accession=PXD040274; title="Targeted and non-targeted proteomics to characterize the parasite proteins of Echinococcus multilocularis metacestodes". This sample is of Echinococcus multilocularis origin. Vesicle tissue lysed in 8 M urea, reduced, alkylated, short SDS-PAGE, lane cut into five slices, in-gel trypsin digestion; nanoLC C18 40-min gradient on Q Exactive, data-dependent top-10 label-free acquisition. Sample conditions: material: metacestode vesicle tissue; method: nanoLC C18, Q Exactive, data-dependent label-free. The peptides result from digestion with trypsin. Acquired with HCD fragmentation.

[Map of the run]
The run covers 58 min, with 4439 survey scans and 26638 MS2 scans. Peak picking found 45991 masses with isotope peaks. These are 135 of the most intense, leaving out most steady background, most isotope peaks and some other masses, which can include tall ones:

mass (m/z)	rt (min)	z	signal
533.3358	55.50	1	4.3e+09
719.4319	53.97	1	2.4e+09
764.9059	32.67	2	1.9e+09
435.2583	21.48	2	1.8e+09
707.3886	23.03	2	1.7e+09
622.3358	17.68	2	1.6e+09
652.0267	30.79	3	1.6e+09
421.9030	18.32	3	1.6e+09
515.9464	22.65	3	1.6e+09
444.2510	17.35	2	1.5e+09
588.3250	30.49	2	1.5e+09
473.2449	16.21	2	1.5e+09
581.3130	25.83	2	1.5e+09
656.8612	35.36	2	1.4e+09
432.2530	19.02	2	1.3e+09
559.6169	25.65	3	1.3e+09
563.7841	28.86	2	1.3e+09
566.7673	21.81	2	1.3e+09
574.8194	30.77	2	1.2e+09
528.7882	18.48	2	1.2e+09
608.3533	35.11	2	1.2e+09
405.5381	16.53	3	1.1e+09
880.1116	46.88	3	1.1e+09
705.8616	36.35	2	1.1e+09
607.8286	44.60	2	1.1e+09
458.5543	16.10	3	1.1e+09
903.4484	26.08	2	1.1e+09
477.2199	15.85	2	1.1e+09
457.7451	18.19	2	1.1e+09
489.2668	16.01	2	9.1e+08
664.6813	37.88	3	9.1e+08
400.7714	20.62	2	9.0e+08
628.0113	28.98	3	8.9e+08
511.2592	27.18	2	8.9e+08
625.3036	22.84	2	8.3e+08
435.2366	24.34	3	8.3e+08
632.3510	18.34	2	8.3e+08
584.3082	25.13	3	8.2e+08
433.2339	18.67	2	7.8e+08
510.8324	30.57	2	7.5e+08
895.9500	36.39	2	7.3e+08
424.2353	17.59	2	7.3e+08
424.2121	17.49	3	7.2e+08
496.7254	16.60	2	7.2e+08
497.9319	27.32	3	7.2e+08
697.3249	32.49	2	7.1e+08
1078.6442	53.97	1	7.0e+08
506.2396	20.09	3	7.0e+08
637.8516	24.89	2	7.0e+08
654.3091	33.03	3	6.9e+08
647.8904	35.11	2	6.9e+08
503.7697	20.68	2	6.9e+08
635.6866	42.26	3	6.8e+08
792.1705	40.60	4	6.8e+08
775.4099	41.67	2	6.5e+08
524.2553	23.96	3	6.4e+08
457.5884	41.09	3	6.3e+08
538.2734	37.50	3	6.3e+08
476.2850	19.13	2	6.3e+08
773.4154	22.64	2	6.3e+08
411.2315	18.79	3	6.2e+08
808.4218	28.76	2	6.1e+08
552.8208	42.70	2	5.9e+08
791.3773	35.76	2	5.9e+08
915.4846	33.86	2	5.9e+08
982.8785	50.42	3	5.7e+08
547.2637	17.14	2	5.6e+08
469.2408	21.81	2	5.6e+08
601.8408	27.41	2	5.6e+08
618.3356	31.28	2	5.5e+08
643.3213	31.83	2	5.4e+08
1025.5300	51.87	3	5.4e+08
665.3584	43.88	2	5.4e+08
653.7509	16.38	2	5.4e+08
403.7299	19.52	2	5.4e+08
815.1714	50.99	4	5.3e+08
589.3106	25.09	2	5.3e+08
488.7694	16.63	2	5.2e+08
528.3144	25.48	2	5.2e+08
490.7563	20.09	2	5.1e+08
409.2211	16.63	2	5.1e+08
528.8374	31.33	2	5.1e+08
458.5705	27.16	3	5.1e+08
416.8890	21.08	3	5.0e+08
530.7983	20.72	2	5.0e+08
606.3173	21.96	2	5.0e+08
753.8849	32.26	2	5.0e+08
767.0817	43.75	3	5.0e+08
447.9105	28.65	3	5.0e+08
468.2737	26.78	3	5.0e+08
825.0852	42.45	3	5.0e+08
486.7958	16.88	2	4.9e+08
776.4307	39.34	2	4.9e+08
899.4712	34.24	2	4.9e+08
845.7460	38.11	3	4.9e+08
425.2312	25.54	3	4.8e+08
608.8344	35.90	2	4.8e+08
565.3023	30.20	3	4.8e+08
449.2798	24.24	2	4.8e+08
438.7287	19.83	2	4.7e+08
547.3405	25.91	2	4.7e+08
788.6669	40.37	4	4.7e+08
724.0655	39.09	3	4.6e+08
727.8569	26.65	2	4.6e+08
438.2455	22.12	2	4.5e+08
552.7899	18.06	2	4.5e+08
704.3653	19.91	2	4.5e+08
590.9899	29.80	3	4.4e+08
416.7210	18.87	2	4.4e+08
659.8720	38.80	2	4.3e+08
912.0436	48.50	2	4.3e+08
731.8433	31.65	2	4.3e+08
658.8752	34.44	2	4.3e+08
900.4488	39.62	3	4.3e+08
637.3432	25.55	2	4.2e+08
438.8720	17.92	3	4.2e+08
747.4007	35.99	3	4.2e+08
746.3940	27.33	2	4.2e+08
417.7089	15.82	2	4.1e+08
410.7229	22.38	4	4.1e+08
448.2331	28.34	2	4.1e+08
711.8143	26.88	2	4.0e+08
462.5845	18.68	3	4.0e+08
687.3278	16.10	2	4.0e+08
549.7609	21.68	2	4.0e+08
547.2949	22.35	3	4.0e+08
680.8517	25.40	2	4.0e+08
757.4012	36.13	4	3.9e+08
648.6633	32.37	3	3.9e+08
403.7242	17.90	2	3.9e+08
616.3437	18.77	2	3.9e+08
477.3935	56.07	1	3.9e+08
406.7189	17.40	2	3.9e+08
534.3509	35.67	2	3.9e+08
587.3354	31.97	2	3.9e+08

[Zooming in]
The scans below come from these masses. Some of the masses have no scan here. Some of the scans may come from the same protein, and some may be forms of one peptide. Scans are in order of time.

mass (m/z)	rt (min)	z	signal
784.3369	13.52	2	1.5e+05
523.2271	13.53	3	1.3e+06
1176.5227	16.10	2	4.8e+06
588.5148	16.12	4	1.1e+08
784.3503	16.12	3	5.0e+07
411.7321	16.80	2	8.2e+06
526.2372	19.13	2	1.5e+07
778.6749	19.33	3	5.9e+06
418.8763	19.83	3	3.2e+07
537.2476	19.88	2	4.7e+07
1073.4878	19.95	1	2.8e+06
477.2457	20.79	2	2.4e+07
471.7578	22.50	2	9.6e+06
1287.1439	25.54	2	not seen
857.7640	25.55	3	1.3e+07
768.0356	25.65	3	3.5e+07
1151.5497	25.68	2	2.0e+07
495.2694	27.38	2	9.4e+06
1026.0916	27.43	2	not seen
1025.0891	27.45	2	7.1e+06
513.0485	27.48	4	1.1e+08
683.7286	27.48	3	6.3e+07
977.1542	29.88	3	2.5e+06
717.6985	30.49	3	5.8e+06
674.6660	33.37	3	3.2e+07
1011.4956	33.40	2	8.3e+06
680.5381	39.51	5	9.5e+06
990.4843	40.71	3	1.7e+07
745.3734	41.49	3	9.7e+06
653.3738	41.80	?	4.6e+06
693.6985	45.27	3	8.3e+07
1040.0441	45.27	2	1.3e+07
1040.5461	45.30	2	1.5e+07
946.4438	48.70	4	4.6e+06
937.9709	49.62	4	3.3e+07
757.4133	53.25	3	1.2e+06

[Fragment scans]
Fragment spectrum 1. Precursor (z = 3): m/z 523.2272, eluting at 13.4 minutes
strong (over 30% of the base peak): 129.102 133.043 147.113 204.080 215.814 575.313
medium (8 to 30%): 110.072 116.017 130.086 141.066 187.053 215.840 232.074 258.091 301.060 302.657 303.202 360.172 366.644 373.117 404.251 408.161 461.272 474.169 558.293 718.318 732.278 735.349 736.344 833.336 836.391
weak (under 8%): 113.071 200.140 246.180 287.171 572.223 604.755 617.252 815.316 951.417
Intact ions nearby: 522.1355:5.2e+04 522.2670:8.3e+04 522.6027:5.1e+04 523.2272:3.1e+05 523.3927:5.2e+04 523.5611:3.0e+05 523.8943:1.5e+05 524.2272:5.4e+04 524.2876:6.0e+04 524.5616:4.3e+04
Assignment: C(cam)AKPC(cam)DTC(cam)NGTGVK (prob. 99%)
Protein: DnaJ subfamily A (EmuJ_000101800, A0A087VYQ3)
Fragment matches: 147.113: y1+, 246.180: y2+, 303.202: y3+, 404.251: y4+, 461.272: y5+, 575.313: y6+, 735.349: y7+, 836.391: y8+, 951.417: y9+, 604.755: y11++, 232.074: b2+, 360.172: b3+, 617.252: b5+, 732.278: b6+, 366.644: b6++, 833.336: b7+, 129.102: y1-H2O+, 130.086: y1-NH3+, 558.293: y6-NH3+, 718.318: y7-NH3+, 815.316: b7-H2O+, 408.161: b7-H2O++, 133.043: a1+, 204.080: a2+, 200.140: int(AK), 258.091: int(PC(cam)), 373.117: int(PC(cam)D)

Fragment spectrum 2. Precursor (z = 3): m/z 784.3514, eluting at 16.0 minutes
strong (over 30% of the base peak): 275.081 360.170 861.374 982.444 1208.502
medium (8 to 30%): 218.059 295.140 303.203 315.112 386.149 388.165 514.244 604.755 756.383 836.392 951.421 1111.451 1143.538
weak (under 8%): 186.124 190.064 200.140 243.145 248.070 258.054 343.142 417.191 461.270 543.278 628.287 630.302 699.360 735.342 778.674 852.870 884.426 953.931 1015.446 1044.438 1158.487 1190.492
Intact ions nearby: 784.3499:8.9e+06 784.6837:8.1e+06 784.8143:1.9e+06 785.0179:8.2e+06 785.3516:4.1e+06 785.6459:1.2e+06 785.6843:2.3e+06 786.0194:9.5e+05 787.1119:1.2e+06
Against scan 1, the neutral mass is about 783.37 Da heavier. Shared peaks include that scan's y3+, y5+, y7+, y8+, y9+ and y11++. Moved by the same mass: that scan's b2+ to 1015.446 (b11+ here), b3+ to 1143.538 (b12+ here).
Assignment: C(cam)GGIGGKPGC(cam)AKPC(cam)DTC(cam)NGTGVK (prob. 99%)
Protein: DnaJ subfamily A (EmuJ_000101800, A0A087VYQ3)
Fragment matches: 303.203: y3+, 461.270: y5+, 735.342: y7+, 836.392: y8+, 951.421: y9+, 1111.451: y10+, 1208.502: y11+, 604.755: y11++, 861.374: y16++, 953.931: y18++, 982.444: y19++, 218.059: b2+, 275.081: b3+, 388.165: b4+, 630.302: b7+, 1015.446: b11+, 1143.538: b12+, 1190.492: y11-H2O+, 1044.438: b21-H2O++, 190.064: a2+, 360.170: a4+, 778.674: p-NH3+++, 186.124: int(GK), 200.140: int(AK), 243.145: int(GGK), 315.112: int(PGC(cam)), 386.149: int(PGC(cam)A), 417.191: int(GC(cam)AK), 514.244: int(PGC(cam)AK)

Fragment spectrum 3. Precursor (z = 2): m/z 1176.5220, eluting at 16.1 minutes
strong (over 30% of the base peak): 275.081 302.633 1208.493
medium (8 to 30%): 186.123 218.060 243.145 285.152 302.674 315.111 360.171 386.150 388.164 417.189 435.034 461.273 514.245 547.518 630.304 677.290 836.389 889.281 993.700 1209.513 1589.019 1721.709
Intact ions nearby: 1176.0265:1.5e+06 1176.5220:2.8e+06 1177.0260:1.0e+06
Assignment: C(cam)GGIGGKPGC(cam)AKPC(cam)DTC(cam)NGTGVK with an M+1 precursor (prob. 90%)
Protein: DnaJ subfamily A (EmuJ_000101800, A0A087VYQ3)
Fragment matches: 461.273: y5+, 836.389: y8+, 1208.493: y11+, 1721.709: y16+, 218.060: b2+, 275.081: b3+, 388.164: b4+, 630.304: b7+, 360.171: a4+, 186.123: int(GK), 243.145: int(GGK), 315.111: int(PGC(cam)), 386.150: int(PGC(cam)A), 417.189: int(GC(cam)AK), 514.245: int(PGC(cam)AK)

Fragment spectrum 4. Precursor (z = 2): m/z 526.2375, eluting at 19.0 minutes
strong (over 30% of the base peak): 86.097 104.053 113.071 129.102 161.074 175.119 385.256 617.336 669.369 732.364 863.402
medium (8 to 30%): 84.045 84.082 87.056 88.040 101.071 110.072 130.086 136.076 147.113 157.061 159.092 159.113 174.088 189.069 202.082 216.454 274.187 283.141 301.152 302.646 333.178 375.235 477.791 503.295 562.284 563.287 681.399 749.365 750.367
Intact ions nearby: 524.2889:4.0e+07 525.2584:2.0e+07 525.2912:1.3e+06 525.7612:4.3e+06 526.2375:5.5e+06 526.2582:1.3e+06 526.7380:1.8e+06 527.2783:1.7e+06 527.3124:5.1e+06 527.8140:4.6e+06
Assignment: GMMDNQSIR (prob. 99%)
Protein: DnaJ subfamily A (EmuJ_000101800, A0A087VYQ3)
Fragment matches: 175.119: y1+, 375.235: y3+, 503.295: y4+, 617.336: y5+, 732.364: y6+, 863.402: y7+, 189.069: b2+, 161.074: a2+, 84.045: imm(Q-NH3), 86.097: imm(L/I), 87.056: imm(N), 88.040: imm(D), 101.071: imm(Q), 104.053: imm(M)

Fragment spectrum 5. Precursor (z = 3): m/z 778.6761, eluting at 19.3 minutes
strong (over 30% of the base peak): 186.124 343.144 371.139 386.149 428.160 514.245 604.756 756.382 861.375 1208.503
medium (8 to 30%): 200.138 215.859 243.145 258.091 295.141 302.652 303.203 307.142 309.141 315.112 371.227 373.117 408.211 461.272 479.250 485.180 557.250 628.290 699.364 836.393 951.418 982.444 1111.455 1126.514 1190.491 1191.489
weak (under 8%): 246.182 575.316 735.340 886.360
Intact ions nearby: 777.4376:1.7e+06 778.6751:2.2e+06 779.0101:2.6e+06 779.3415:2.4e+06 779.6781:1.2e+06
Compared with scan 2, the neutral mass is about 17.03 Da lighter. The peaks in common include that scan's y7+, y8+, y9+, y10+, y11+, y11++, y16++ and y19++. Moved by the same mass: scan 2's b4+ to 371.139, b12+ to 1126.514.
Assignment: C(pyrocam)GGIGGKPGC(cam)AKPC(cam)DTC(cam)NGTGVK (prob. 70%); else anything else (prob. 30%)
Protein: DnaJ subfamily A (EmuJ_000101800, A0A087VYQ3), if the peptide is right
Fragment matches: 246.182: y2+, 303.203: y3+, 461.272: y5+, 575.316: y6+, 735.340: y7+, 836.393: y8+, 951.418: y9+, 1111.455: y10+, 1208.503: y11+, 604.756: y11++, 861.375: y16++, 982.444: y19++, 371.139: b4+, 428.160: b5+, 485.180: b6+, 307.142: b7++, 1126.514: b12+, 1190.491: y11-H2O+, 343.144: a4+, 186.124: int(GK), 200.138: int(AK), 243.145: int(GGK), 258.091: int(PC(cam)), 315.112: int(PGC(cam)), 373.117: int(PC(cam)D), 386.149: int(PGC(cam)A), 514.245: int(PGC(cam)AK), 1191.489: y11-H2O+ isotope

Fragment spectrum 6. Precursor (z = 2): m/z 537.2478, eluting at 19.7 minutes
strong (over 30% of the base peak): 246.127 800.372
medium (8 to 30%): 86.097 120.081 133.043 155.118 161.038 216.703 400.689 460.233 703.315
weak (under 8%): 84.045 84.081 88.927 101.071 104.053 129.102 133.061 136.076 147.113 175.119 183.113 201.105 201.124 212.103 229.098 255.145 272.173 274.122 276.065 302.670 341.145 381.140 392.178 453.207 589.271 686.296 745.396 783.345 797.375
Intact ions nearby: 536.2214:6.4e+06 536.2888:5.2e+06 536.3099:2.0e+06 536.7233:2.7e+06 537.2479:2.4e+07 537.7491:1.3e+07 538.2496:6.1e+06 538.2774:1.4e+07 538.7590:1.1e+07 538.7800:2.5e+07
Assignment: C(cam)IPNEGMPR (prob. 99%)
Protein: DnaJ subfamily A (EmuJ_000101800, A0A087VYQ3)
Fragment matches: 175.119: y1+, 272.173: y2+, 460.233: y4+, 589.271: y5+, 703.315: y6+, 800.372: y7+, 400.689: y7++, 274.122: b2+, 255.145: y2-NH3+, 686.296: y6-NH3+, 783.345: y7-NH3+, 392.178: y7-NH3++, 133.043: a1+, 246.127: a2+, 201.105: int(MP-CO), 212.103: int(PN), 229.098: int(MP), 341.145: int(PNE), 84.045: imm(E-H2O), 86.097: imm(L/I), 104.053: imm(M)

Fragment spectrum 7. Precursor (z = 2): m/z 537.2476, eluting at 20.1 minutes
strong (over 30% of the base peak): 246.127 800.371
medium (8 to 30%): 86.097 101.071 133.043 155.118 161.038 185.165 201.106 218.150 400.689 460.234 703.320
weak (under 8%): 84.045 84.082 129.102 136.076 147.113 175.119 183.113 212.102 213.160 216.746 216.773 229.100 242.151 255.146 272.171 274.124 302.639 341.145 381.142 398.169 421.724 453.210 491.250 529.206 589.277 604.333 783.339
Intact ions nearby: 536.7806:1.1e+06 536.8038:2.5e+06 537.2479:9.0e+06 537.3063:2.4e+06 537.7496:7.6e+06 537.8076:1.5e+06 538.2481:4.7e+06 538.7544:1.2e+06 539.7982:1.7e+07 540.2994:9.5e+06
Same precursor as scan 6 and at about the same time. Shared peaks include scan 6's b2+, y1+, y2+, y4+, y5+, y6+, y7+ and y7++.
Assignment: C(cam)IPNEGMPR (prob. 99%)
Protein: DnaJ subfamily A (EmuJ_000101800, A0A087VYQ3)
Fragment matches: 175.119: y1+, 272.171: y2+, 460.234: y4+, 589.277: y5+, 703.320: y6+, 800.371: y7+, 400.689: y7++, 274.124: b2+, 255.146: y2-NH3+, 783.339: y7-NH3+, 133.043: a1+, 246.127: a2+, 201.106: int(MP-CO), 212.102: int(PN), 229.100: int(MP), 341.145: int(PNE), 398.169: int(PNEG), 529.206: int(PNEGM), 84.045: imm(E-H2O), 86.097: imm(L/I)

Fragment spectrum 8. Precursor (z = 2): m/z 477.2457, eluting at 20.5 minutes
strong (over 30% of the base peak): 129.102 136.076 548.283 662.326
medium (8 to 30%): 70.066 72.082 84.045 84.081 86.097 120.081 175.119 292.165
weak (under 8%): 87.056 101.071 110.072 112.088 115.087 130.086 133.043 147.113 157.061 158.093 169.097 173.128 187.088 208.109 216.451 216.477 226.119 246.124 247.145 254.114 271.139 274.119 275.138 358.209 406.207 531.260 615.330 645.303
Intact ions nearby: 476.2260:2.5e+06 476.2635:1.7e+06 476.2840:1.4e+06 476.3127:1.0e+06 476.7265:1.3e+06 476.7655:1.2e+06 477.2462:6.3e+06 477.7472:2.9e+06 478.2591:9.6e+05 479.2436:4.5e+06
Assignment: YKNPFER (prob. 95%)
Protein: DnaJ subfamily A (EmuJ_000101800, A0A087VYQ3)
Fragment matches: 175.119: y1+, 548.283: y4+, 662.326: y5+, 292.165: b2+, 406.207: b3+, 158.093: y1-NH3+, 531.260: y4-NH3+, 645.303: y5-NH3+, 275.138: b2-NH3+, 70.066: imm(P), 84.045: imm(E-H2O), 84.081: imm(K-NH3), 87.056: imm(N), 112.088: imm(R-NH3), 120.081: imm(F), 136.076: imm(Y)

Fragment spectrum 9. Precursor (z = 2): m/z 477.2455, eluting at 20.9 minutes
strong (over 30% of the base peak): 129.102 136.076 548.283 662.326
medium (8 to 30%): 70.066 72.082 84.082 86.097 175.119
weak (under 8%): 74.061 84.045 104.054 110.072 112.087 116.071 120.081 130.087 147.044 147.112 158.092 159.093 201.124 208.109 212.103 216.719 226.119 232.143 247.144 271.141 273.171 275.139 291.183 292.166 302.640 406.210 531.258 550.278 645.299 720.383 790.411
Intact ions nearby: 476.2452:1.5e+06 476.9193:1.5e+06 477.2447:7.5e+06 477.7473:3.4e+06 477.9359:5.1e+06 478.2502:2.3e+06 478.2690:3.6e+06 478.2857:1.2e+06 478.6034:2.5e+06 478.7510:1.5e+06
Same precursor as scan 8 and at about the same time. Shared peaks include scan 8's b2+, b3+, y1+, y4+ and y5+.
Assignment: YKNPFER (prob. 99%)
Protein: DnaJ subfamily A (EmuJ_000101800, A0A087VYQ3)
Fragment matches: 175.119: y1+, 548.283: y4+, 662.326: y5+, 292.166: b2+, 406.210: b3+, 158.092: y1-NH3+, 531.258: y4-NH3+, 645.299: y5-NH3+, 275.139: b2-NH3+, 212.103: int(NP), 70.066: imm(P), 84.045: imm(E-H2O), 84.082: imm(K-NH3), 112.087: imm(R-NH3), 120.081: imm(F), 136.076: imm(Y)

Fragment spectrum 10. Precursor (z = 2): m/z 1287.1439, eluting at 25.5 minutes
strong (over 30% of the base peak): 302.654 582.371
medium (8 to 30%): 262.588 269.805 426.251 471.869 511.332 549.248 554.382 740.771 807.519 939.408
Assignment: LRQIAPGVVQQSQTIC(cam)NEC(cam)NGAK with an M+2 precursor (prob. 55%); else anything else (prob. 45%)
Protein: DnaJ subfamily A (EmuJ_000101800, A0A087VYQ3), if the peptide is right
Fragment matches: 549.248: y5+, 511.332: b4+, 582.371: b5+

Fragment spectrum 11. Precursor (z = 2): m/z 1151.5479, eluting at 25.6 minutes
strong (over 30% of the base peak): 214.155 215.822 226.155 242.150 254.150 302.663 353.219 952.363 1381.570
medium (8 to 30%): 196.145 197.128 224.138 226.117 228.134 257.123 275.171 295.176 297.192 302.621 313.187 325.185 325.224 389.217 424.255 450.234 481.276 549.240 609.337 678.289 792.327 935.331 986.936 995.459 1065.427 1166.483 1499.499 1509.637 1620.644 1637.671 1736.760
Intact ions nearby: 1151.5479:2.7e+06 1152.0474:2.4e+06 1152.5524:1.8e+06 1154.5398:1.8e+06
Assignment: QIAPGVVQQSQTIC(cam)NEC(cam)NGAK (prob. 99%)
Protein: DnaJ subfamily A (EmuJ_000101800, A0A087VYQ3)
Fragment matches: 275.171: y3+, 389.217: y4+, 549.240: y5+, 678.289: y6+, 792.327: y7+, 952.363: y8+, 1065.427: y9+, 1166.483: y10+, 1381.570: y12+, 1509.637: y13+, 1637.671: y14+, 1736.760: y15+, 995.459: y18++, 242.150: b2+, 313.187: b3+, 935.331: y8-NH3+, 1620.644: y14-NH3+, 986.936: y18-NH3++, 224.138: b2-H2O+, 295.176: b3-H2O+, 450.234: b5-NH3+, 214.155: a2+, 226.117: int(APG), 228.134: int(VQ), 254.150: int(PGV), 257.123: int(QQ), 325.185: int(APGV), 353.219: int(PGVV), 481.276: int(PGVVQ), 609.337: int(PGVVQQ)

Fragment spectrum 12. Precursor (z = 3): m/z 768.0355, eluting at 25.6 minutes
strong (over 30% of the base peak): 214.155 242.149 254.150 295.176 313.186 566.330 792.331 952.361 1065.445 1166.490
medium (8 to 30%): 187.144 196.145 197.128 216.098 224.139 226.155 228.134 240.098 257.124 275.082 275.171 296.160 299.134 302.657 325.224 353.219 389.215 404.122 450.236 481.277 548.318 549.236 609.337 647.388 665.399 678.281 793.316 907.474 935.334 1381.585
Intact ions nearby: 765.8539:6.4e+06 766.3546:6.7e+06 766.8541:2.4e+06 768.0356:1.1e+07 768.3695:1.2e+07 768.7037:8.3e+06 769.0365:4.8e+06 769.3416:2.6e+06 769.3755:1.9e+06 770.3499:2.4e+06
Same neutral mass as scan 11, in a different charge state and at about the same time. Recurring here: scan 11's y3+, y4+, y6+, y7+, y8+, y9+, y10+ and y12+.
Assignment: QIAPGVVQQSQTIC(cam)NEC(cam)NGAK (prob. 99%)
Protein: DnaJ subfamily A (EmuJ_000101800, A0A087VYQ3)
Fragment matches: 275.171: y3+, 389.215: y4+, 678.281: y6+, 792.331: y7+, 952.361: y8+, 1065.445: y9+, 1166.490: y10+, 1381.585: y12+, 242.149: b2+, 313.186: b3+, 566.330: b6+, 665.399: b7+, 935.334: y8-NH3+, 224.139: b2-H2O+, 295.176: b3-H2O+, 296.160: b3-NH3+, 450.236: b5-NH3+, 548.318: b6-H2O+, 647.388: b7-H2O+, 214.155: a2+, 216.098: int(QS), 228.134: int(VQ), 254.150: int(PGV), 257.124: int(QQ), 275.082: int(C(cam)N), 353.219: int(PGVV), 404.122: int(C(cam)NE), 481.277: int(PGVVQ), 609.337: int(PGVVQQ)

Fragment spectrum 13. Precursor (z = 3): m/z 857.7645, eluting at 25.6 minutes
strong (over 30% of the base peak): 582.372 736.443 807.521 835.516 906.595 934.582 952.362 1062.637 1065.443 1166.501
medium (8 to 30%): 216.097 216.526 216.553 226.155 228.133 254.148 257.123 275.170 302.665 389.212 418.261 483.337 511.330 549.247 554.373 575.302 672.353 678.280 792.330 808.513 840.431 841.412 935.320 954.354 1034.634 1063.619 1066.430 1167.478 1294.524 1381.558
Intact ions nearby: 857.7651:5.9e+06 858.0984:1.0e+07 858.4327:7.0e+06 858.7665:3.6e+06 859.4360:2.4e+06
Relative to scan 12, the neutral mass is about 269.19 Da heavier. The peaks in common include that scan's y3+, y4+, y6+, y7+, y8+, y9+, y10+ and y12+. Moved by the same mass: scan 12's b2+ to 511.330 (b4+ here), b3+ to 582.372 (b5+ here), b6+ to 835.516 (b8+ here), b7+ to 934.582 (b9+ here).
Assignment: LRQIAPGVVQQSQTIC(cam)NEC(cam)NGAK (prob. 99%)
Protein: DnaJ subfamily A (EmuJ_000101800, A0A087VYQ3)
Fragment matches: 275.170: y3+, 389.212: y4+, 549.247: y5+, 678.280: y6+, 792.330: y7+, 952.362: y8+, 1065.443: y9+, 1166.501: y10+, 1381.558: y12+, 511.330: b4+, 582.372: b5+, 736.443: b7+, 835.516: b8+, 418.261: b8++, 934.582: b9+, 1062.637: b10+, 935.320: y8-NH3+, 483.337: a4+, 554.373: a5+, 807.521: a8+, 216.097: int(QS), 228.133: int(VQ), 254.148: int(PGV), 257.123: int(QQ)

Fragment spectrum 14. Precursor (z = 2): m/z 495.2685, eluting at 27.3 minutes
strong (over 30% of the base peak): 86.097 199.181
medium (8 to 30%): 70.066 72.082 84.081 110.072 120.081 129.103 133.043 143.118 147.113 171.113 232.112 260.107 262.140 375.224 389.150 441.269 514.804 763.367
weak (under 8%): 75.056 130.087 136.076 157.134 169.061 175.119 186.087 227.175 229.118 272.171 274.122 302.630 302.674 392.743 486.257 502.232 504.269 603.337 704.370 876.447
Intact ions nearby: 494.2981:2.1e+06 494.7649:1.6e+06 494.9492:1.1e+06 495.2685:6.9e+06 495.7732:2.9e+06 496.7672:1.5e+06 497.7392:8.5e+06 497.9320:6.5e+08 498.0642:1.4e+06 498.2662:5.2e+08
Assignment: LLC(cam)VEIDK (prob. 99%)
Protein: DnaJ subfamily A (EmuJ_000101800, A0A087VYQ3)
Fragment matches: 147.113: y1+, 262.140: y2+, 375.224: y3+, 504.269: y4+, 603.337: y5+, 763.367: y6+, 876.447: y7+, 227.175: b2+, 129.103: y1-H2O+, 130.087: y1-NH3+, 486.257: y4-H2O+, 199.181: a2+, 229.118: int(VE), 232.112: int(C(cam)V-CO), 260.107: int(C(cam)V), 274.122: int(LC(cam)), 389.150: int(C(cam)VE), 502.232: int(LC(cam)VE), 72.082: imm(V), 84.081: imm(K-NH3), 86.097: imm(L/I), 133.043: imm(C(cam))

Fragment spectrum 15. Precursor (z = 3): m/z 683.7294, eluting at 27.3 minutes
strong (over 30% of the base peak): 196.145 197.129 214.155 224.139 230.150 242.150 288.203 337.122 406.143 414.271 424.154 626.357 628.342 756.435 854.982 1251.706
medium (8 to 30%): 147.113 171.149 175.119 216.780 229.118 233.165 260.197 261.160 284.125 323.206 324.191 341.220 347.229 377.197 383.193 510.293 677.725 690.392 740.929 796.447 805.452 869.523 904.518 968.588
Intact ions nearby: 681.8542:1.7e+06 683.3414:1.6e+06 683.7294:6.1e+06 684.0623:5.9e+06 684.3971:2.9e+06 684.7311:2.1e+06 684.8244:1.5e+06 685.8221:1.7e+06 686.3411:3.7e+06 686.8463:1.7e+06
Assignment: QLVVETKPGEVIKPNELR (prob. 99%)
Protein: DnaJ subfamily A (EmuJ_000101800, A0A087VYQ3)
Fragment matches: 175.119: y1+, 288.203: y2+, 628.342: y5+, 756.435: y6+, 869.523: y7+, 968.588: y8+, 1251.706: y11+, 626.357: y11++, 740.929: y13++, 805.452: y14++, 854.982: y15++, 904.518: y16++, 242.150: b2+, 341.220: b3+, 796.447: y14-H2O++, 224.139: b2-H2O+, 323.206: b3-H2O+, 324.191: b3-NH3+, 214.155: a2+, 677.725: p-H2O+++, 229.118: int(VE), 230.150: int(TK), 284.125: int(PGE), 383.193: int(PGEV)

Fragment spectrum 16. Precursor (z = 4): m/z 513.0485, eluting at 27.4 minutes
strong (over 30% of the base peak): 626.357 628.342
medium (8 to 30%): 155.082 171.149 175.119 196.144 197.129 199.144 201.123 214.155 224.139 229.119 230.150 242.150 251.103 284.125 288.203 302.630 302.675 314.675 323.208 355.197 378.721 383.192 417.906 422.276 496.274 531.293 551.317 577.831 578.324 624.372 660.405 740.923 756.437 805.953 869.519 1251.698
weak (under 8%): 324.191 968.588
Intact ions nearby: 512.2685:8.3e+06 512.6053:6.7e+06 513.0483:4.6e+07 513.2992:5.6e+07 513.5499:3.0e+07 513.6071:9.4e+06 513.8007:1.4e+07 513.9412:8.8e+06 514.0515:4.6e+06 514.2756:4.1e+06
Same neutral mass as scan 15, in a different charge state and at about the same time. The peaks in common include that scan's y2+, y5+, y6+, y7+, y8+, y11+, y11++ and y13++.
Assignment: QLVVETKPGEVIKPNELR (prob. 99%)
Protein: DnaJ subfamily A (EmuJ_000101800, A0A087VYQ3)
Fragment matches: 175.119: y1+, 288.203: y2+, 531.293: y4+, 628.342: y5+, 314.675: y5++, 756.437: y6+, 378.721: y6++, 869.519: y7+, 968.588: y8+, 577.831: y10++, 1251.698: y11+, 626.357: y11++, 417.906: y11+++, 740.923: y13++, 242.150: b2+, 224.139: b2-H2O+, 323.208: b3-H2O+, 324.191: b3-NH3+, 422.276: b4-H2O+, 551.317: b5-H2O+, 214.155: a2+, 155.082: int(PG), 171.149: int(VV-CO), 199.144: int(VV), 201.123: int(VE-CO), 229.119: int(VE), 230.150: int(TK), 284.125: int(PGE), 383.192: int(PGEV), 496.274: int(PGEVI), 624.372: int(PGEVIK)

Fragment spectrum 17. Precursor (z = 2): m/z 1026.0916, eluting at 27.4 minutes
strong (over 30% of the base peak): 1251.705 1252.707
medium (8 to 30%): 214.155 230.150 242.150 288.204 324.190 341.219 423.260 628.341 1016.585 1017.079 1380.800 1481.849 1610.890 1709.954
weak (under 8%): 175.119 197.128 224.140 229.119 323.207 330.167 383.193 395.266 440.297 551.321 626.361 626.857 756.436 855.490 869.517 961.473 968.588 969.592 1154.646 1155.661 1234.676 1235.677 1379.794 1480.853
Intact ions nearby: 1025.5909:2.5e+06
Assignment: QLVVETKPGEVIKPNELR with an M+2 precursor (prob. 99%)
Protein: DnaJ subfamily A (EmuJ_000101800, A0A087VYQ3)
Fragment matches: 175.119: y1+, 288.204: y2+, 628.341: y5+, 756.436: y6+, 869.517: y7+, 968.588: y8+, 1154.646: y10+, 1251.705: y11+, 626.361: y11++, 1379.794: y12+, 1480.853: y13+, 242.150: b2+, 341.219: b3+, 1234.676: y11-NH3+, 224.140: b2-H2O+, 323.207: b3-H2O+, 324.190: b3-NH3+, 423.260: b4-NH3+, 551.321: b5-H2O+, 214.155: a2+, 1016.585: p-NH3++, 229.119: int(VE), 230.150: int(TK), 330.167: int(VET), 383.193: int(PGEV), 626.857: y11++ isotope, 969.592: y8+ isotope, 1017.079: p-NH3++ isotope, 1235.677: y11-NH3+ isotope, 1252.707: y11+ isotope, 1380.800: y12+ isotope, 1481.849: y13+ isotope

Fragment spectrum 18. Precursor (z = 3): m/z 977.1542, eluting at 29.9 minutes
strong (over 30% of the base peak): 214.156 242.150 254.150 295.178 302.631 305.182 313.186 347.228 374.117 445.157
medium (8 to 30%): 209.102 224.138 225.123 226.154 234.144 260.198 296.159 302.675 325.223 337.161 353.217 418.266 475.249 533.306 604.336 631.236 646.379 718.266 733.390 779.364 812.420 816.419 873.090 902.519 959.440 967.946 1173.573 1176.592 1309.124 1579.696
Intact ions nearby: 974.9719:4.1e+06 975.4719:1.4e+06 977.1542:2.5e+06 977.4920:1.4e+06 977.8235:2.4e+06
Against scan 12, this peptide measures about 627.36 Da heavier. Recurring here: that scan's b2+ and b3+. Moved by the same mass: that scan's y3+ to 902.519 (y9+ here), y8+ to 1579.696 (y14+ here).
Assignment: QIAPGVVQQSQTIC(cam)NEC(cam)NGAKEVIASK (prob. 90%)
Protein: DnaJ subfamily A (EmuJ_000101800, A0A087VYQ3)
Fragment matches: 234.144: y2+, 305.182: y3+, 418.266: y4+, 646.379: y6+, 902.519: y9+, 1176.592: y11+, 1579.696: y14+, 1309.124: y24++, 873.090: y24+++, 242.150: b2+, 313.186: b3+, 1173.573: y21-H2O++, 224.138: b2-H2O+, 225.123: b2-NH3+, 295.178: b3-H2O+, 296.159: b3-NH3+, 214.156: a2+, 254.150: int(PGV), 353.217: int(PGVV)

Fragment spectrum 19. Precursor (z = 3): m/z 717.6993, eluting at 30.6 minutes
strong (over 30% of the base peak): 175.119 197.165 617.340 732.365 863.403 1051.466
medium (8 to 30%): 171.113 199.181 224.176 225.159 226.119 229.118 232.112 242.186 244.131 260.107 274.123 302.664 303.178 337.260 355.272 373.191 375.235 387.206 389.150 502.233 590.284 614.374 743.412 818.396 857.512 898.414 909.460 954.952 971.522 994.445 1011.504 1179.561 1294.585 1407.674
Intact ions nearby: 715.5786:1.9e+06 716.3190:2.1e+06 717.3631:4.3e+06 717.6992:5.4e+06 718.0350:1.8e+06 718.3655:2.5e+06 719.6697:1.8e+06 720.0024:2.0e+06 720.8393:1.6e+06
Assignment: KLLC(cam)VEIDKGMMDNQSIR with an M+1 precursor (prob. 99%)
Protein: DnaJ subfamily A (EmuJ_000101800, A0A087VYQ3)
Fragment matches: 175.119: y1+, 375.235: y3+, 617.340: y5+, 732.365: y6+, 863.403: y7+, 994.445: y8+, 1051.466: y9+, 1179.561: y10+, 590.284: y10++, 1294.585: y11+, 1407.674: y12+, 818.396: y14++, 898.414: y15++, 954.952: y16++, 1011.504: y17++, 242.186: b2+, 355.272: b3+, 614.374: b5+, 743.412: b6+, 971.522: b8+, 224.176: b2-H2O+, 225.159: b2-NH3+, 337.260: b3-H2O+, 229.118: int(VE), 232.112: int(C(cam)V-CO), 244.131: int(DK), 260.107: int(C(cam)V), 274.123: int(LC(cam)), 373.191: int(LC(cam)V), 387.206: int(LLC(cam)), 389.150: int(C(cam)VE), 502.233: int(LC(cam)VE)

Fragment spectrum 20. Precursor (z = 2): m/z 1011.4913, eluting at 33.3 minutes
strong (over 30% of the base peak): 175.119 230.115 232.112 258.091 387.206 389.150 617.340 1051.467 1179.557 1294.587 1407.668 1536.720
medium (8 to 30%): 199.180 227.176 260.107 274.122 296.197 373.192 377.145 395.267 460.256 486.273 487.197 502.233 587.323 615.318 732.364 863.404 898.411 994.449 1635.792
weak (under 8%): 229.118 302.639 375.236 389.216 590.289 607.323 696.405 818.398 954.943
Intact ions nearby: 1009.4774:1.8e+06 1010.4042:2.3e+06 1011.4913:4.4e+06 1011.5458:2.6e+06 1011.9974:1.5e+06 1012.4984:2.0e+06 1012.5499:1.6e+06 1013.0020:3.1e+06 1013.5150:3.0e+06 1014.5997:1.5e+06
Against scan 4, this peptide measures about 970.51 Da heavier. Recurring here: that scan's y1+, y3+, y5+, y6+ and y7+.
Assignment: LLC(cam)VEIDKGMMDNQSIR (prob. 99%)
Protein: DnaJ subfamily A (EmuJ_000101800, A0A087VYQ3)
Fragment matches: 175.119: y1+, 375.236: y3+, 617.340: y5+, 732.364: y6+, 863.404: y7+, 994.449: y8+, 1051.467: y9+, 1179.557: y10+, 590.289: y10++, 1294.587: y11+, 1407.668: y12+, 1536.720: y13+, 1635.792: y14+, 818.398: y14++, 898.411: y15++, 954.943: y16++, 227.176: b2+, 387.206: b3+, 486.273: b4+, 615.318: b5+, 199.180: a2+, 587.323: a5+, 229.118: int(VE), 232.112: int(C(cam)V-CO), 260.107: int(C(cam)V), 274.122: int(LC(cam)), 373.192: int(LC(cam)V), 389.150: int(C(cam)VE), 502.233: int(LC(cam)VE)

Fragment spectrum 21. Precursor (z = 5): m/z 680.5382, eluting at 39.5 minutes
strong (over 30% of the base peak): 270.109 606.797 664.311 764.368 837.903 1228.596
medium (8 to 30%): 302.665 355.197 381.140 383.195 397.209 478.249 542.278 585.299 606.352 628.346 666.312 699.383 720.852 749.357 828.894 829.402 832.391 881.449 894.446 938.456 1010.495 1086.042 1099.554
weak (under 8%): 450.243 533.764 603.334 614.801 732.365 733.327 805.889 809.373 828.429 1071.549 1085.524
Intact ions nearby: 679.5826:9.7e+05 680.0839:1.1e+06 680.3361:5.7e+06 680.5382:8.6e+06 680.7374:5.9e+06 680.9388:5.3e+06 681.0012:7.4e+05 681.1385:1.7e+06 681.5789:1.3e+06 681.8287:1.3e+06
Assignment: FAGEGDRVPGIEPGDIIFSLDEQPHDRFQR with an M+1 precursor (prob. 99%)
Protein: DnaJ subfamily A (EmuJ_000101800, A0A087VYQ3)
Fragment matches: 450.243: y3+, 606.352: y4+, 478.249: y7++, 542.278: y8++, 606.797: y9++, 664.311: y10++, 720.852: y11++, 764.368: y12++, 837.903: y13++, 894.446: y14++, 733.327: b7+, 832.391: b8+, 1099.554: b11+, 1228.596: b12+, 614.801: b12++, 749.357: b15++, 805.889: b16++, 938.456: y7-NH3+, 533.764: y8-NH3++, 828.894: y13-H2O++, 270.109: int(PGD), 383.195: int(PGDI), 397.209: int(PGIE), 829.402: y13-H2O++ isotope

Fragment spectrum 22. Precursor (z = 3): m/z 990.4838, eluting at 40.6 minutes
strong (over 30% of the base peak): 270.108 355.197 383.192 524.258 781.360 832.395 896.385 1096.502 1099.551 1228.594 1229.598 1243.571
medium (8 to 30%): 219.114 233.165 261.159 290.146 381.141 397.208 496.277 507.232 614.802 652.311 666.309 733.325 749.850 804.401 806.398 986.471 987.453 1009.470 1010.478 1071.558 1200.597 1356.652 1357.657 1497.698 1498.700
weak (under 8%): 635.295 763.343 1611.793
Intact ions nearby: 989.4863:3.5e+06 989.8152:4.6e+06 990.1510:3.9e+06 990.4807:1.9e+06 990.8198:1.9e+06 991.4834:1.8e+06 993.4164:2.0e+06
Assignment: FAGEGDRVPGIEPGDIIFSLDEQPHDR with an M+3 precursor (prob. 99%)
Protein: DnaJ subfamily A (EmuJ_000101800, A0A087VYQ3)
Fragment matches: 290.146: y2+, 524.258: y4+, 652.311: y5+, 781.360: y6+, 896.385: y7+, 1009.470: y8+, 1096.502: y9+, 1243.571: y10+, 1356.652: y11+, 219.114: b2+, 733.325: b7+, 832.395: b8+, 986.471: b10+, 1099.551: b11+, 1228.594: b12+, 614.802: b12++, 1497.698: b15+, 507.232: y4-NH3+, 635.295: y5-NH3+, 763.343: y6-H2O+, 804.401: a8+, 1071.558: a11+, 1200.597: a12+, 233.165: int(IF-CO), 261.159: int(IF), 270.108: int(PGD), 383.192: int(PGDI), 397.208: int(PGIE), 496.277: int(PGDII), 1010.478: y8+ isotope, 1229.598: b12+ isotope, 1357.657: y11+ isotope, 1498.700: b15+ isotope

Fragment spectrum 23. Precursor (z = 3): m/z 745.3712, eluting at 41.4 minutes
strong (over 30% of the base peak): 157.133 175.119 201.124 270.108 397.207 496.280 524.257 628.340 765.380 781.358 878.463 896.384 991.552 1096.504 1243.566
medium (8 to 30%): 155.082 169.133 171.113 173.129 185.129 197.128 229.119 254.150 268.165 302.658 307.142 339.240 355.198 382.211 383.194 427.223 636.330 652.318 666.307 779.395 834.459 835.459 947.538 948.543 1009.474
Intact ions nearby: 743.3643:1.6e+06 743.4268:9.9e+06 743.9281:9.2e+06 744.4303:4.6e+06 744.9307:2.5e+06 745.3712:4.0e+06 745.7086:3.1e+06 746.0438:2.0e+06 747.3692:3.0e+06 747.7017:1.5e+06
Assignment: VPGIEPGDIIFSLDEQPHDR (prob. 85%); else anything else (prob. 15%)
Protein: DnaJ subfamily A (EmuJ_000101800, A0A087VYQ3)
Fragment matches: 175.119: y1+, 524.257: y4+, 652.318: y5+, 781.358: y6+, 896.384: y7+, 1009.474: y8+, 1096.504: y9+, 1243.566: y10+, 197.128: b2+, 254.150: b3+, 496.280: b5+, 765.380: b8+, 878.463: b9+, 991.552: b10+, 169.133: a2+, 155.082: int(PG), 171.113: int(GI), 173.129: int(SL-CO), 201.124: int(SL), 229.119: int(DI), 268.165: int(PGI), 270.108: int(PGD), 383.194: int(PGDI), 397.207: int(PGIE)

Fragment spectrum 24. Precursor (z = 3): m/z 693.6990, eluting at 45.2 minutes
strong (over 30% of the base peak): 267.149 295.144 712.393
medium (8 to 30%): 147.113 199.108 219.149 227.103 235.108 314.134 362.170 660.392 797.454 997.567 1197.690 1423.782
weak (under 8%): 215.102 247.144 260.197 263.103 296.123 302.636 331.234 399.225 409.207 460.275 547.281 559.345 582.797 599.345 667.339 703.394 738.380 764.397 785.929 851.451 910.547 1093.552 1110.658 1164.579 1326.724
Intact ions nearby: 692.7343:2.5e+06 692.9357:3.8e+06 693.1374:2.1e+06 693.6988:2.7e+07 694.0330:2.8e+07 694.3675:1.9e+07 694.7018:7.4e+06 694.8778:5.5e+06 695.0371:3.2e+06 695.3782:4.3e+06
Assignment: FFVDFPESLSLHTVEALK (prob. 99%)
Protein: DnaJ subfamily A (EmuJ_000101800, A0A087VYQ3)
Fragment matches: 147.113: y1+, 260.197: y2+, 331.234: y3+, 460.275: y4+, 559.345: y5+, 660.392: y6+, 797.454: y7+, 399.225: y7++, 997.567: y9+, 1110.658: y10+, 1197.690: y11+, 599.345: y11++, 1326.724: y12+, 1423.782: y13+, 712.393: y13++, 785.929: y14++, 295.144: b2+, 703.394: y13-H2O++, 267.149: a2+, 199.108: int(PE-CO), 215.102: int(VD), 219.149: int(FV-CO), 227.103: int(PE), 235.108: int(DF-CO), 247.144: int(FV), 263.103: int(DF), 296.123: int(PES-H2O), 314.134: int(PES), 362.170: int(FVD)

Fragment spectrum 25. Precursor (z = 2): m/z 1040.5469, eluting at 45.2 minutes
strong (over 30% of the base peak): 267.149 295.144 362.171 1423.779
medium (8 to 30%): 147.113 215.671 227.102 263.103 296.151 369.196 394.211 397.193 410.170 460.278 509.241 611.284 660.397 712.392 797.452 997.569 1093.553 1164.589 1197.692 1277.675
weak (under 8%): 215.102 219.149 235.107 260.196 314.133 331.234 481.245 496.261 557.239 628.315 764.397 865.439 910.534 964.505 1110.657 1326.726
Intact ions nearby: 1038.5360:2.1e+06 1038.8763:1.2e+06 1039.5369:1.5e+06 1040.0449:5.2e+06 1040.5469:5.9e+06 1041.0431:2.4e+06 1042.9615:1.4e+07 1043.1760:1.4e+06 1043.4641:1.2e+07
Assignment: FFVDFPESLSLHTVEALK with an M+1 precursor (prob. 99%)
Protein: DnaJ subfamily A (EmuJ_000101800, A0A087VYQ3)
Fragment matches: 147.113: y1+, 260.196: y2+, 331.234: y3+, 460.278: y4+, 660.397: y6+, 797.452: y7+, 910.534: y8+, 997.569: y9+, 1110.657: y10+, 1197.692: y11+, 1326.726: y12+, 1423.779: y13+, 712.392: y13++, 295.144: b2+, 394.211: b3+, 509.241: b4+, 267.149: a2+, 481.245: a4+, 215.102: int(VD), 227.102: int(PE), 235.107: int(DF-CO), 263.103: int(DF), 314.133: int(PES), 362.171: int(FVD)

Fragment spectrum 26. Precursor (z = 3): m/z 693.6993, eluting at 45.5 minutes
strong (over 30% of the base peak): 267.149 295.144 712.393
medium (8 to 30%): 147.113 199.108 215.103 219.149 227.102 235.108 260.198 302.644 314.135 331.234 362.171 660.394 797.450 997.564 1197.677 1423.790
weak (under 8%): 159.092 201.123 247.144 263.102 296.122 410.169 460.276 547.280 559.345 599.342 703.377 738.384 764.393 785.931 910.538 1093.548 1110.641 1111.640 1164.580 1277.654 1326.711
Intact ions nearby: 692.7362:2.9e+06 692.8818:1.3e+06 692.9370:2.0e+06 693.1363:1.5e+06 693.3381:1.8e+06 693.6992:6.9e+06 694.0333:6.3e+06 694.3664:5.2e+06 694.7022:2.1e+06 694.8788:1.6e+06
Same precursor as scan 24 and at about the same time. Recurring here: that scan's y9+, y10+, y11+, y11++, y12+, y13+, y13++ and y14++.
Assignment: FFVDFPESLSLHTVEALK (prob. 99%)
Protein: DnaJ subfamily A (EmuJ_000101800, A0A087VYQ3)
Fragment matches: 147.113: y1+, 260.198: y2+, 331.234: y3+, 460.276: y4+, 559.345: y5+, 660.394: y6+, 797.450: y7+, 910.538: y8+, 997.564: y9+, 1110.641: y10+, 1197.677: y11+, 599.342: y11++, 1326.711: y12+, 1423.790: y13+, 712.393: y13++, 785.931: y14++, 295.144: b2+, 703.377: y13-H2O++, 267.149: a2+, 199.108: int(PE-CO), 201.123: int(SL), 215.103: int(VD), 219.149: int(FV-CO), 227.102: int(PE), 235.108: int(DF-CO), 247.144: int(FV), 263.102: int(DF), 296.122: int(PES-H2O), 314.135: int(PES), 362.171: int(FVD), 1111.640: y10+ isotope

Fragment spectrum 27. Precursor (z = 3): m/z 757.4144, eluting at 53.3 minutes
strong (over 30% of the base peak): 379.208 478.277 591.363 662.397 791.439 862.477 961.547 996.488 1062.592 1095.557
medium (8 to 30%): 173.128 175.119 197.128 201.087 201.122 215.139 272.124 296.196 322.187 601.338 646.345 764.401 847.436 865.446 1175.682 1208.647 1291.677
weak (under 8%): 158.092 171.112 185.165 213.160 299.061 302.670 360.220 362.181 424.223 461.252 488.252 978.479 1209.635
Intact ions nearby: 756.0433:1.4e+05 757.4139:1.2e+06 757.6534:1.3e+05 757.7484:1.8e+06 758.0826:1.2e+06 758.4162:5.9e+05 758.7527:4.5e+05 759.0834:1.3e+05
Assignment: KMDLIYTMVITVAEALVGFR (prob. 99%)
Protein: DnaJ subfamily A (EmuJ_000101800, A0A087VYQ3)
Fragment matches: 175.119: y1+, 322.187: y2+, 379.208: y3+, 478.277: y4+, 591.363: y5+, 662.397: y6+, 791.439: y7+, 862.477: y8+, 961.547: y9+, 1062.592: y10+, 1175.682: y11+, 488.252: b4+, 601.338: b5+, 764.401: b6+, 865.446: b7+, 996.488: b8+, 1095.557: b9+, 1208.647: b10+, 158.092: y1-NH3+, 362.181: y3-NH3+, 461.252: y4-NH3+, 847.436: b7-H2O+, 424.223: b7-H2O++, 978.479: b8-H2O+, 1291.677: b11-H2O+, 646.345: b11-H2O++, 171.112: int(VA), 173.128: int(TV-CO), 185.165: int(VI-CO), 197.128: int(IT-H2O), 201.087: int(AE), 201.122: int(TV), 213.160: int(VI), 215.139: int(IT), 272.124: int(AEA)

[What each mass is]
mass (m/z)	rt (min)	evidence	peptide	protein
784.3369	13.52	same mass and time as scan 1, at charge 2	C(cam)AKPC(cam)DTC(cam)NGTGVK	DnaJ subfamily A (A0A087VYQ3)
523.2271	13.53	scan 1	C(cam)AKPC(cam)DTC(cam)NGTGVK	DnaJ subfamily A (A0A087VYQ3)
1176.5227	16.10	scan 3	C(cam)GGIGGKPGC(cam)AKPC(cam)DTC(cam)NGTGVK with an M+1 precursor	DnaJ subfamily A (A0A087VYQ3)
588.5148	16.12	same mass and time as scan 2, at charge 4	C(cam)GGIGGKPGC(cam)AKPC(cam)DTC(cam)NGTGVK	DnaJ subfamily A (A0A087VYQ3)
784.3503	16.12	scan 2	C(cam)GGIGGKPGC(cam)AKPC(cam)DTC(cam)NGTGVK	DnaJ subfamily A (A0A087VYQ3)
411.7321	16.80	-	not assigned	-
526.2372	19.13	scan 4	GMMDNQSIR	DnaJ subfamily A (A0A087VYQ3)
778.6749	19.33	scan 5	C(pyrocam)GGIGGKPGC(cam)AKPC(cam)DTC(cam)NGTGVK (uncertain)	DnaJ subfamily A (A0A087VYQ3), if the peptide is right
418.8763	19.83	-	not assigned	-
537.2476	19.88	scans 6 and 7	C(cam)IPNEGMPR	DnaJ subfamily A (A0A087VYQ3)
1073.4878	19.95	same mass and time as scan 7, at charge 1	C(cam)IPNEGMPR	DnaJ subfamily A (A0A087VYQ3)
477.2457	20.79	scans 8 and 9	YKNPFER	DnaJ subfamily A (A0A087VYQ3)
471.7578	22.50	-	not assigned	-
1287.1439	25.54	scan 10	LRQIAPGVVQQSQTIC(cam)NEC(cam)NGAK with an M+2 precursor (uncertain)	DnaJ subfamily A (A0A087VYQ3), if the peptide is right
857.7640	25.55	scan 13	LRQIAPGVVQQSQTIC(cam)NEC(cam)NGAK	DnaJ subfamily A (A0A087VYQ3)
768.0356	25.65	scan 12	QIAPGVVQQSQTIC(cam)NEC(cam)NGAK	DnaJ subfamily A (A0A087VYQ3)
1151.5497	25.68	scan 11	QIAPGVVQQSQTIC(cam)NEC(cam)NGAK	DnaJ subfamily A (A0A087VYQ3)
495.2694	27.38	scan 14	LLC(cam)VEIDK	DnaJ subfamily A (A0A087VYQ3)
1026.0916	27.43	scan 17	QLVVETKPGEVIKPNELR with an M+2 precursor	DnaJ subfamily A (A0A087VYQ3)
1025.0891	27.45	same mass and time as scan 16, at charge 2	QLVVETKPGEVIKPNELR	DnaJ subfamily A (A0A087VYQ3)
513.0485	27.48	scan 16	QLVVETKPGEVIKPNELR	DnaJ subfamily A (A0A087VYQ3)
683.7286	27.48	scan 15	QLVVETKPGEVIKPNELR	DnaJ subfamily A (A0A087VYQ3)
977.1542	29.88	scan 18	QIAPGVVQQSQTIC(cam)NEC(cam)NGAKEVIASK	DnaJ subfamily A (A0A087VYQ3)
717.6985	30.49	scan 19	KLLC(cam)VEIDKGMMDNQSIR with an M+1 precursor	DnaJ subfamily A (A0A087VYQ3)
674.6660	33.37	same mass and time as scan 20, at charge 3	LLC(cam)VEIDKGMMDNQSIR	DnaJ subfamily A (A0A087VYQ3)
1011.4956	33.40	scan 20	LLC(cam)VEIDKGMMDNQSIR	DnaJ subfamily A (A0A087VYQ3)
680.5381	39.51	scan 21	FAGEGDRVPGIEPGDIIFSLDEQPHDRFQR with an M+1 precursor	DnaJ subfamily A (A0A087VYQ3)
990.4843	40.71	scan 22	FAGEGDRVPGIEPGDIIFSLDEQPHDR with an M+3 precursor	DnaJ subfamily A (A0A087VYQ3)
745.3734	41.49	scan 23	VPGIEPGDIIFSLDEQPHDR	DnaJ subfamily A (A0A087VYQ3)
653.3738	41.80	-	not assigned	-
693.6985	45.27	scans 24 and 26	FFVDFPESLSLHTVEALK	DnaJ subfamily A (A0A087VYQ3)
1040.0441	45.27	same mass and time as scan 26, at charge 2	FFVDFPESLSLHTVEALK	DnaJ subfamily A (A0A087VYQ3)
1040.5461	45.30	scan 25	FFVDFPESLSLHTVEALK with an M+1 precursor	DnaJ subfamily A (A0A087VYQ3)
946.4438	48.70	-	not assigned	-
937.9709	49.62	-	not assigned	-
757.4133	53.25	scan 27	KMDLIYTMVITVAEALVGFR	DnaJ subfamily A (A0A087VYQ3)

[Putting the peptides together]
- Scans 1, 2, 3, 4, 6, 7, 8, 9, 11, 12, 13, 14, 15, 16, 17, 18, 19, 20, 21, 22, 23, 24, 25, 26 and 27: 17 peptides of DnaJ subfamily A (EmuJ_000101800, A0A087VYQ3). These scans cover residues 139-161, 164-192, 208-255, 257-276, 286-319 and 326-343 of its 396 residues. Scans 5 and 10 may belong here too.